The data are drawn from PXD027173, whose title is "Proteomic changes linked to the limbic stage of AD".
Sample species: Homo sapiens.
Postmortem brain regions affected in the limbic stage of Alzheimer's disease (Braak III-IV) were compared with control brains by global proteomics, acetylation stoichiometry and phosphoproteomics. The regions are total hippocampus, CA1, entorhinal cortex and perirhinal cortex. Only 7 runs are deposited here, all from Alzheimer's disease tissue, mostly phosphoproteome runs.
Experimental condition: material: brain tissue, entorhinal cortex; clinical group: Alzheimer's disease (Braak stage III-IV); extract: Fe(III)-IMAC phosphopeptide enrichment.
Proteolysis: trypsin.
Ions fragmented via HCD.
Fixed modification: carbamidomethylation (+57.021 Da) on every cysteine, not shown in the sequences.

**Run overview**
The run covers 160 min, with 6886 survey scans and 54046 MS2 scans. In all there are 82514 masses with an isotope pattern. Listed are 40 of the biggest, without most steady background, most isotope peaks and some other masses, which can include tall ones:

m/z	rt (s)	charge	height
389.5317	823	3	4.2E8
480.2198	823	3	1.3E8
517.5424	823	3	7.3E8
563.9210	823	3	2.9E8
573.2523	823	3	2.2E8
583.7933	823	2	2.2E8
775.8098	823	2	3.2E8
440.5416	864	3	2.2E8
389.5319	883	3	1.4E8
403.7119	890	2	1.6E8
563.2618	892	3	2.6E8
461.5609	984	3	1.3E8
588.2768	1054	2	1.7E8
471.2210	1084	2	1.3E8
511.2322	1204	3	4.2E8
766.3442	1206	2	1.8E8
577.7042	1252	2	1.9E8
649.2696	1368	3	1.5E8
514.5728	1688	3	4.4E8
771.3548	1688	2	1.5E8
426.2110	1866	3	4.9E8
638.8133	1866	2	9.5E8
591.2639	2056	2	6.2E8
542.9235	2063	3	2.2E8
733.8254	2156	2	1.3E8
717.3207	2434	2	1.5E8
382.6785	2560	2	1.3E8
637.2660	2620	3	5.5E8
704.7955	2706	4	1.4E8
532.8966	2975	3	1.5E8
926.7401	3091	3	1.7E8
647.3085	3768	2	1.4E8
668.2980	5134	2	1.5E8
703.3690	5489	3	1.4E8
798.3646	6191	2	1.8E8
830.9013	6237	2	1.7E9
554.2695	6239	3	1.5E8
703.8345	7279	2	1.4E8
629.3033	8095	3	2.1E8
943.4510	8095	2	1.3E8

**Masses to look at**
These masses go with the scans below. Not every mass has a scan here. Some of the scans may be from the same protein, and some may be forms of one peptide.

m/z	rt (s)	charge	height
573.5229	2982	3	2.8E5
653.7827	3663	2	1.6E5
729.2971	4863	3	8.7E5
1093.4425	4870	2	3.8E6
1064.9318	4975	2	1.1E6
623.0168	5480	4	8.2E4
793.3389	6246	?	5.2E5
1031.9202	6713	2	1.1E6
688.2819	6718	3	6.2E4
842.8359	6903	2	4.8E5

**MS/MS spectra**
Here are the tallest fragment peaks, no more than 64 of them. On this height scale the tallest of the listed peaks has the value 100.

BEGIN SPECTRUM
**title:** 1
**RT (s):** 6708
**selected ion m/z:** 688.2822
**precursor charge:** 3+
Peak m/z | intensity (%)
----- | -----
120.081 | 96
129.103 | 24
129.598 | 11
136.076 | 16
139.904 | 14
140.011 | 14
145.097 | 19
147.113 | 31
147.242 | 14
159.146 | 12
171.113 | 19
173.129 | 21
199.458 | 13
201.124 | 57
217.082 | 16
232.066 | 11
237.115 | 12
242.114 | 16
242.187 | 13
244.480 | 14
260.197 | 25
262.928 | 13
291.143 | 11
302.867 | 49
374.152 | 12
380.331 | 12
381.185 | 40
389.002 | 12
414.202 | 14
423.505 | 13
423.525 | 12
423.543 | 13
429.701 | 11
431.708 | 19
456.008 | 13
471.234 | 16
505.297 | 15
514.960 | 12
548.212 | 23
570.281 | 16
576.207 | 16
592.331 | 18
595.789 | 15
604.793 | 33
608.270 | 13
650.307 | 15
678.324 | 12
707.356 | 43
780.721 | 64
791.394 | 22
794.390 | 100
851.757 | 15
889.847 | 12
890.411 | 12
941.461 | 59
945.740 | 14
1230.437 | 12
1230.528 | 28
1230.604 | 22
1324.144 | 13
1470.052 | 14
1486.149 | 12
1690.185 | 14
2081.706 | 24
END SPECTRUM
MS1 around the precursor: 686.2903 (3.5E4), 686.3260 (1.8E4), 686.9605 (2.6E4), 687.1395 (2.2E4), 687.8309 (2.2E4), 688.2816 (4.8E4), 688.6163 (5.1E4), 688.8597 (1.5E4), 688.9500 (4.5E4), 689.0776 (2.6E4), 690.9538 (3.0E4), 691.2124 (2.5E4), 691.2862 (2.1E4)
Proposed sequence: ESS[+79.9663]PLYS[+79.9663]PTFSDSTSAVK
Match confidence: high, 95%
Source protein: Microtubule-associated protein 1B (MAP1B, P46821)
Annotated peaks:
m/z 120.081: immonium F
m/z 129.103: y1-H2O
m/z 136.076: immonium Y
m/z 147.113: y1
m/z 217.082: b2
m/z 471.234: y9 2+
m/z 505.297: y5
m/z 570.281: y11 2+
m/z 576.207: b5-H2O
m/z 592.331: y6
m/z 604.793: y12-H3PO4 2+
m/z 707.356: y7
m/z 791.394: y15-H3PO4 2+
m/z 794.390: y8
m/z 941.461: y9

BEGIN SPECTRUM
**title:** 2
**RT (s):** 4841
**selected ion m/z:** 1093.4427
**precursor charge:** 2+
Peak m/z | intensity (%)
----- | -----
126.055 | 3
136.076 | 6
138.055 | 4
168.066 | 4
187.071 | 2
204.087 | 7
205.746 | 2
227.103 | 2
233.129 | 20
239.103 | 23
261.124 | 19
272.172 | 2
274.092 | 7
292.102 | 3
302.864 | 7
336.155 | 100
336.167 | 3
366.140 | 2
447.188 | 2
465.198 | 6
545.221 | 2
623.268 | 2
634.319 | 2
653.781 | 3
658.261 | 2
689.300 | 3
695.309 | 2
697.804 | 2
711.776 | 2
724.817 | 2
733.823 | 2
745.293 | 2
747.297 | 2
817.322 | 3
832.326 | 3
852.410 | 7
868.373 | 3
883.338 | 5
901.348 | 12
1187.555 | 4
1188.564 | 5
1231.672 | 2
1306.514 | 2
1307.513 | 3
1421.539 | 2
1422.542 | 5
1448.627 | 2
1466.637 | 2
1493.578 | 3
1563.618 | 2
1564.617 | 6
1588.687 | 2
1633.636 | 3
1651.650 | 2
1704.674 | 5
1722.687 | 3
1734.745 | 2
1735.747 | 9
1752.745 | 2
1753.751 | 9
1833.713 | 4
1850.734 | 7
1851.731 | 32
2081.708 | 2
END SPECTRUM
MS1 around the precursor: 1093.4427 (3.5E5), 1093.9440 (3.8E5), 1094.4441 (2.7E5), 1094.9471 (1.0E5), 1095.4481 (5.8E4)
Proposed sequence: TATCHSSSS[+79.9663]PPIDAASAEPYG
Match confidence: very high, 98%
Source protein: Microtubule-associated protein 1B (MAP1B, P46821)
Annotated peaks:
m/z 136.076: immonium Y
m/z 187.071: internal DA
m/z 227.103: internal EP
m/z 233.129: internal PY-CO
m/z 239.103: y2
m/z 261.124: internal PY
m/z 336.155: y3
m/z 447.188: y4-H2O
m/z 465.198: y4
m/z 623.268: y6
m/z 658.261: b6
m/z 697.804: b14-H3PO4 2+
m/z 745.293: b7
m/z 832.326: b8
m/z 901.348: b9-H3PO4
m/z 1187.555: y12
m/z 1188.564: y12 13C
m/z 1306.514: b12
m/z 1307.513: b12 13C
m/z 1421.539: b13
m/z 1563.618: b15
m/z 1850.734: b18

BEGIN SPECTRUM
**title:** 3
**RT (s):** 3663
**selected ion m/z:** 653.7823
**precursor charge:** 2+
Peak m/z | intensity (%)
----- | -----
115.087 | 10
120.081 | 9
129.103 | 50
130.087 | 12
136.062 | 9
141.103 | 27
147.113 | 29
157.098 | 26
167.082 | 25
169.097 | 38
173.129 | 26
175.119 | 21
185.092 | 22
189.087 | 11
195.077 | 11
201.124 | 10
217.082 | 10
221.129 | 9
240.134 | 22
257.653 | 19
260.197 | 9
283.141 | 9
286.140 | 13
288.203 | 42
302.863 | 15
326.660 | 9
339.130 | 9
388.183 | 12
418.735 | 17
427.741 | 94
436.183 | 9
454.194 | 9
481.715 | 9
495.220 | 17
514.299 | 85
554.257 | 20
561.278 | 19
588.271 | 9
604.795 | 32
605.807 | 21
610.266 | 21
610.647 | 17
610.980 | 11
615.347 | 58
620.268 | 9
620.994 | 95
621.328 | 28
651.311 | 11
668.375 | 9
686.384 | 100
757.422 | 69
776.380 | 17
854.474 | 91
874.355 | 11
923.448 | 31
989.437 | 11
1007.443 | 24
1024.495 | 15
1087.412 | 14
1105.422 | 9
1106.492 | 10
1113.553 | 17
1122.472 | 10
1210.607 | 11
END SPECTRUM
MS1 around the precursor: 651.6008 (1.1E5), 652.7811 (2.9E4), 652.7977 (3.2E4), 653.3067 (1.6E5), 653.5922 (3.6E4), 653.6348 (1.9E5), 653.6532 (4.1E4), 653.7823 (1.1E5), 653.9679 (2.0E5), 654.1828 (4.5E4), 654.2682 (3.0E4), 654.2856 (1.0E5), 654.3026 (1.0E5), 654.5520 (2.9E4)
Proposed sequence: SPTFS[+79.9663]DSTSAVK
Match confidence: moderate, 65%
Runners-up: SPTFSDS[+79.9663]TSAVK (very low, 10%); SPTFSDSTS[+79.9663]AVK (very low, 5%); something unlisted (very low, 20%)
These differ only in where the modification sits.
Source protein: Microtubule-associated protein 1B (MAP1B, P46821)
Annotated peaks (first sequence):
m/z 120.081: immonium F
m/z 129.103: y1-H2O
m/z 130.087: y1-NH3
m/z 147.113: y1
m/z 157.098: a2
m/z 167.082: b2-H2O
m/z 185.092: b2
m/z 286.140: b3
m/z 561.278: y11-H3PO4 2+
m/z 604.795: precursor-H3PO4 2+
m/z 610.266: y11 2+
m/z 776.380: y8-H3PO4
m/z 874.355: y8
m/z 923.448: y9-H3PO4
m/z 1024.495: y10-H3PO4
m/z 1122.472: y10

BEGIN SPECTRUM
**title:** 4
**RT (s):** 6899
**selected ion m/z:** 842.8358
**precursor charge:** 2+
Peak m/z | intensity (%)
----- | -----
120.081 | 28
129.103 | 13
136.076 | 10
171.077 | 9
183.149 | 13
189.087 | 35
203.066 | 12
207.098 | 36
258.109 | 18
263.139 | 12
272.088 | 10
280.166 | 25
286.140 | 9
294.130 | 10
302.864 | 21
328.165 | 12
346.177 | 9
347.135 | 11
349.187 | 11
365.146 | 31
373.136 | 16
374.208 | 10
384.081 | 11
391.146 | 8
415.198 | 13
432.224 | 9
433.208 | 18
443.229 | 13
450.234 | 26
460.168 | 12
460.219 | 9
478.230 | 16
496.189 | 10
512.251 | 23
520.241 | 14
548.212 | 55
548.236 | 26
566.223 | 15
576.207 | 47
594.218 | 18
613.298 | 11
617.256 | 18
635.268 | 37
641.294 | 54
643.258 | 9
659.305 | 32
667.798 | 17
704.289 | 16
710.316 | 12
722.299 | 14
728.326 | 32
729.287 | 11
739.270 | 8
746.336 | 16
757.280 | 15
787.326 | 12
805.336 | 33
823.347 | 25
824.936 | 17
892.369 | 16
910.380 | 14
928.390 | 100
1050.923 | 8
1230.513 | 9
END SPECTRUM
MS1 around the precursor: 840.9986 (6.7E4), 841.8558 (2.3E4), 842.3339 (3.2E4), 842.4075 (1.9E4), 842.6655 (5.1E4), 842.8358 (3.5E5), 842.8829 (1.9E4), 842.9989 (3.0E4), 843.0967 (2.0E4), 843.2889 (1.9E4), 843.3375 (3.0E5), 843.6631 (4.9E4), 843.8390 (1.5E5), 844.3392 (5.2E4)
Proposed sequence: ESS[+79.9663]PLYSPTFSDSTS
Match confidence: moderate, 80%
Runners-up: ES[+79.9663]SPLYSPTFSDSTS (very low, 15%)
These differ only in where the modification sits.
Source protein: Microtubule-associated protein 1B (MAP1B, P46821)
Annotated peaks (first sequence):
m/z 120.081: immonium F
m/z 136.076: immonium Y
m/z 189.087: a2
m/z 207.098: y2
m/z 286.140: internal SPT
m/z 294.130: y3
m/z 328.165: internal PTF-H2O
m/z 346.177: internal PTF
m/z 374.208: internal PLY
m/z 384.081: b3
m/z 391.146: y4-H2O
m/z 433.208: internal SPTF
m/z 496.189: y5
m/z 548.236: internal PTFSD
m/z 566.223: a5
m/z 576.207: b5-H2O
m/z 594.218: b5
m/z 635.268: internal PTFSDS
m/z 643.258: y6
m/z 659.305: b6-H3PO4
m/z 729.287: a6
m/z 739.270: b6-H2O
m/z 746.336: b7-H3PO4
m/z 757.280: b6
m/z 823.347: y8-H2O
m/z 910.380: y9-H2O
m/z 928.390: y9

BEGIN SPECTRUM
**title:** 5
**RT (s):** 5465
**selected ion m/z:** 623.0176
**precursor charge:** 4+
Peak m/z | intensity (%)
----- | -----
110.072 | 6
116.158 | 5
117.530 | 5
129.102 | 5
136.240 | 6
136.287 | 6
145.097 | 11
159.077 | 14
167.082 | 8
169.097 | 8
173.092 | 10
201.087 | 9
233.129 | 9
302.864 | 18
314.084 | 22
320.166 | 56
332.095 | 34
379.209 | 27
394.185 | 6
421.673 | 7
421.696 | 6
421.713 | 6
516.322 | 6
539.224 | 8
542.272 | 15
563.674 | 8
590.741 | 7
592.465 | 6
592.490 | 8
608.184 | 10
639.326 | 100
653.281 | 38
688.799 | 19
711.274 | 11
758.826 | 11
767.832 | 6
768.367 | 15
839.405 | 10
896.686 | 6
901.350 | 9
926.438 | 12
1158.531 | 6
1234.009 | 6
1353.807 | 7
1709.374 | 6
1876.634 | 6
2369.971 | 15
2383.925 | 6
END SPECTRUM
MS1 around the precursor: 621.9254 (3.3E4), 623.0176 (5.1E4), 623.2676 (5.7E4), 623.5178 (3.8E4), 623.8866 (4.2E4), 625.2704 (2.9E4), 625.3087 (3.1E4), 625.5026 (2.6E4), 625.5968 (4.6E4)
Proposed sequence: TATCHSSSS[+79.9663]PPIDAASAEPYGFR
Match confidence: low, 45%
Runners-up: TATCHSSS[+79.9663]SPPIDAASAEPYGFR (very low, 15%); TATCHSS[+79.9663]SSPPIDAASAEPYGFR (very low, 10%); TATCHS[+79.9663]SSSPPIDAASAEPYGFR (very low, 10%); something unlisted (very low, 20%)
These differ only in where the modification sits.
Source protein: Microtubule-associated protein 1B (MAP1B, P46821), if the peptide is right
Annotated peaks (first sequence):
m/z 110.072: immonium H
m/z 145.097: a2
m/z 159.077: internal AS
m/z 173.092: b2
m/z 201.087: internal AE
m/z 320.166: y5 2+
m/z 379.209: y3
m/z 542.272: y4
m/z 639.326: y5
m/z 711.274: b13 2+
m/z 768.367: y6
m/z 839.405: y7
m/z 901.350: b9-H3PO4
m/z 926.438: y8
m/z 2369.971: y22-H2O

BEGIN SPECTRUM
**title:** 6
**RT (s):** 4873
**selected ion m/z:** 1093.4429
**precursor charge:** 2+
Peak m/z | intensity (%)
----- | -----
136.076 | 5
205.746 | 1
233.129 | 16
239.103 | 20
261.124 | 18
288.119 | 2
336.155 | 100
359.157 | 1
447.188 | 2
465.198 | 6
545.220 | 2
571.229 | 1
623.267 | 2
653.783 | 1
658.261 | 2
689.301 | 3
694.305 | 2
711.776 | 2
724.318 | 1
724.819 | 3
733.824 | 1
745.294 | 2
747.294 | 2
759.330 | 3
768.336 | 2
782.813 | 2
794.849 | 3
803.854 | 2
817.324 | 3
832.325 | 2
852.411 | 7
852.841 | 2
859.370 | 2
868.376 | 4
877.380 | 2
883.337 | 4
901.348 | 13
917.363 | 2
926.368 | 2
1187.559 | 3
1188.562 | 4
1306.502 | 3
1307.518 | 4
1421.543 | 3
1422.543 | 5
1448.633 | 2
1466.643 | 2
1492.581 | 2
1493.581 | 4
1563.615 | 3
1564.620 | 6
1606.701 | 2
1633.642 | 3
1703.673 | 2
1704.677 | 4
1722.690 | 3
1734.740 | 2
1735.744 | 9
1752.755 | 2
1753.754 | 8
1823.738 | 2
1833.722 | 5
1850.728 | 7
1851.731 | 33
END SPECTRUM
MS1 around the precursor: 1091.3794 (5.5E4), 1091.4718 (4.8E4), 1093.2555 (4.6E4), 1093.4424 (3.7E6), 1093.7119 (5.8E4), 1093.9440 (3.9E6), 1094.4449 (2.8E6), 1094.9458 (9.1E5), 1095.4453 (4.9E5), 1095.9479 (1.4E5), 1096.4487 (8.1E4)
Same precursor as scan 2. Recurring here: that scan's b13, b15, b18, y2, y3, y4, y6 and y12.
Proposed sequence: TATCHSSSS[+79.9663]PPIDAASAEPYG
Match confidence: very high, 98%
Source protein: Microtubule-associated protein 1B (MAP1B, P46821)
Annotated peaks:
m/z 136.076: immonium Y
m/z 233.129: internal PY-CO
m/z 239.103: y2
m/z 261.124: internal PY
m/z 288.119: internal SAE
m/z 336.155: y3
m/z 359.157: internal ASAE
m/z 447.188: y4-H2O
m/z 465.198: y4
m/z 571.229: b5
m/z 623.267: y6
m/z 658.261: b6
m/z 694.305: y7
m/z 745.294: b7
m/z 832.325: b8
m/z 901.348: b9-H3PO4
m/z 1187.559: y12
m/z 1306.502: b12
m/z 1421.543: b13
m/z 1422.543: b13 13C
m/z 1492.581: b14
m/z 1563.615: b15
m/z 1703.673: b17-H2O
m/z 1752.755: b18-H3PO4
m/z 1850.728: b18

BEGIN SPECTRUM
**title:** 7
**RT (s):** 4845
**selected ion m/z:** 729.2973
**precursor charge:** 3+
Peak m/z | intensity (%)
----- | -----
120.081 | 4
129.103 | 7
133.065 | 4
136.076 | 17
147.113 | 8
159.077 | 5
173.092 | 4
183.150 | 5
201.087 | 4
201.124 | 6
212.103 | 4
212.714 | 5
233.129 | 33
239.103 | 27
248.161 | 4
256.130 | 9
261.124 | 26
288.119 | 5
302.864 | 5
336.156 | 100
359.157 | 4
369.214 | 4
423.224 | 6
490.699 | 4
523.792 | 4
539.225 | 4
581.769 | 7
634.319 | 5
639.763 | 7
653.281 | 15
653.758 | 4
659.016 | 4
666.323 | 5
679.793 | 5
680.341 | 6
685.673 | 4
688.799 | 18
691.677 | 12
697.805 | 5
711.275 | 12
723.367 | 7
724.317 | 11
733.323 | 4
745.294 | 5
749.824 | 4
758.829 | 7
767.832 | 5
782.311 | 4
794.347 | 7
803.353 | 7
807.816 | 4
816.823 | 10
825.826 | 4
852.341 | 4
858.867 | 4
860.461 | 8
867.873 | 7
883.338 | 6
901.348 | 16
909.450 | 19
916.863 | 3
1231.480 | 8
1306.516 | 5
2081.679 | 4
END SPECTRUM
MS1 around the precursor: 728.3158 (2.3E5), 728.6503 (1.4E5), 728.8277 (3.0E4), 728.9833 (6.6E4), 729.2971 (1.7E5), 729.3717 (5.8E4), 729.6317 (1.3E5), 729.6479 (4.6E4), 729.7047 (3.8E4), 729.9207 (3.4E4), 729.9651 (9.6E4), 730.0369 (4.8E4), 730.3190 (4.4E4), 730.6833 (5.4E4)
Same neutral mass as scan 2, in a different charge state and at about the same time. The peaks in common include that scan's b7, b12, y2 and y3.
Proposed sequence: TATCHSSSS[+79.9663]PPIDAASAEPYG
Match confidence: moderate, 80%
Runners-up: TATCHSSS[+79.9663]SPPIDAASAEPYG (very low, 15%)
These differ only in where the modification sits.
Source protein: Microtubule-associated protein 1B (MAP1B, P46821)
Annotated peaks (first sequence):
m/z 136.076: immonium Y
m/z 159.077: internal AS
m/z 173.092: b2
m/z 201.087: internal AE
m/z 233.129: internal PY-CO
m/z 239.103: y2
m/z 256.130: b3-H2O
m/z 261.124: internal PY
m/z 288.119: internal SAE
m/z 336.156: y3
m/z 359.157: internal ASAE
m/z 423.224: internal PPID
m/z 653.758: b12 2+
m/z 697.805: b14-H3PO4 2+
m/z 711.275: b13 2+
m/z 733.323: b15-H3PO4 2+
m/z 745.294: b7
m/z 782.311: b15 2+
m/z 816.823: b16-H2O 2+
m/z 825.826: b16 2+
m/z 852.341: b17-H2O 2+
m/z 901.348: b9-H3PO4
m/z 916.863: b18-H2O 2+
m/z 1306.516: b12

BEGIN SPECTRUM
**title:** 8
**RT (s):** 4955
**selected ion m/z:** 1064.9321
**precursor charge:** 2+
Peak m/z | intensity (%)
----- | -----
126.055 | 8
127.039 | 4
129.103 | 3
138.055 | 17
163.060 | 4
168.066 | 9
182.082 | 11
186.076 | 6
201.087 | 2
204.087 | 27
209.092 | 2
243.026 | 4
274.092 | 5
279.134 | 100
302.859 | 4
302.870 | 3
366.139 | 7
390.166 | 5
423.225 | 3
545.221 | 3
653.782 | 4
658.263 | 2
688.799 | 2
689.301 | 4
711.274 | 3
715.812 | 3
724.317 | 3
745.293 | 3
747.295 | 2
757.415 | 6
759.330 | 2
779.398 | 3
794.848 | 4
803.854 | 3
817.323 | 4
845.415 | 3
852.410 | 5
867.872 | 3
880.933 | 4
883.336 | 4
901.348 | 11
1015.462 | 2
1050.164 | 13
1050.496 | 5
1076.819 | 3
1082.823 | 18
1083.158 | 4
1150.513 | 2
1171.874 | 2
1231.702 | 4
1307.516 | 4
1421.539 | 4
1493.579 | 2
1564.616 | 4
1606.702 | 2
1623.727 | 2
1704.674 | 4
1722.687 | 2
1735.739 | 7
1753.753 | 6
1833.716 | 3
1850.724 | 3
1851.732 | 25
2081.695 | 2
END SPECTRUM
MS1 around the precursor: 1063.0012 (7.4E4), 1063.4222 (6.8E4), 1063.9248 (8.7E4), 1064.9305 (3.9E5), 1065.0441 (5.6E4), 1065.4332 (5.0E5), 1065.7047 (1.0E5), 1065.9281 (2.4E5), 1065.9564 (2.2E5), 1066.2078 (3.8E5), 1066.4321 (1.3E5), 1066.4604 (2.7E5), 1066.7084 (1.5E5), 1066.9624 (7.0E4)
Compared with scan 2, the neutral mass is about 57.02 Da lighter. The peaks in common include scan 2's b6, b7, b13 and b18. Shifted by that mass: scan 2's y2 to 182.082 (y1 here), y3 to 279.134 (y2 here).
Proposed sequence: TATCHSSSS[+79.9663]PPIDAASAEPY
Match confidence: moderate, 70%
Runners-up: TATCHSSS[+79.9663]SPPIDAASAEPY (very low, 20%)
These differ only in where the modification sits.
Source protein: Microtubule-associated protein 1B (MAP1B, P46821)
Annotated peaks (first sequence):
m/z 182.082: y1
m/z 279.134: y2
m/z 390.166: y3-H2O
m/z 423.225: internal PPID
m/z 658.263: b6
m/z 711.274: b13 2+
m/z 745.293: b7
m/z 901.348: b9-H3PO4
m/z 1421.539: b13
m/z 1850.724: b18

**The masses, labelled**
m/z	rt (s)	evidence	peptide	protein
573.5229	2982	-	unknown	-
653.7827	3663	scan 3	SPTFS[+79.9663]DSTSAVK (site uncertain)	MAP1B
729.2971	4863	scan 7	TATCHSSSS[+79.9663]PPIDAASAEPYG (site uncertain)	MAP1B
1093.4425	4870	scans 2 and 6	TATCHSSSS[+79.9663]PPIDAASAEPYG	MAP1B
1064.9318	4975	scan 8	TATCHSSSS[+79.9663]PPIDAASAEPY (site uncertain)	MAP1B
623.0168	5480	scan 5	TATCHSSSS[+79.9663]PPIDAASAEPYGFR (only a guess)	MAP1B, if the peptide is right
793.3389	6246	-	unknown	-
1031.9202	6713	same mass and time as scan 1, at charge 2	ESS[+79.9663]PLYS[+79.9663]PTFSDSTSAVK	MAP1B
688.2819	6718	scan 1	ESS[+79.9663]PLYS[+79.9663]PTFSDSTSAVK	MAP1B
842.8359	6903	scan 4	ESS[+79.9663]PLYSPTFSDSTS (site uncertain)	MAP1B

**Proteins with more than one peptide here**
- Scans 1, 2, 3, 4, 6, 7 and 8: 5 peptides of Microtubule-associated protein 1B (MAP1B, P46821). These scans cover residues 1791-1808 and 1811-1831 of its 2468 residues. Scan 5 may belong here too.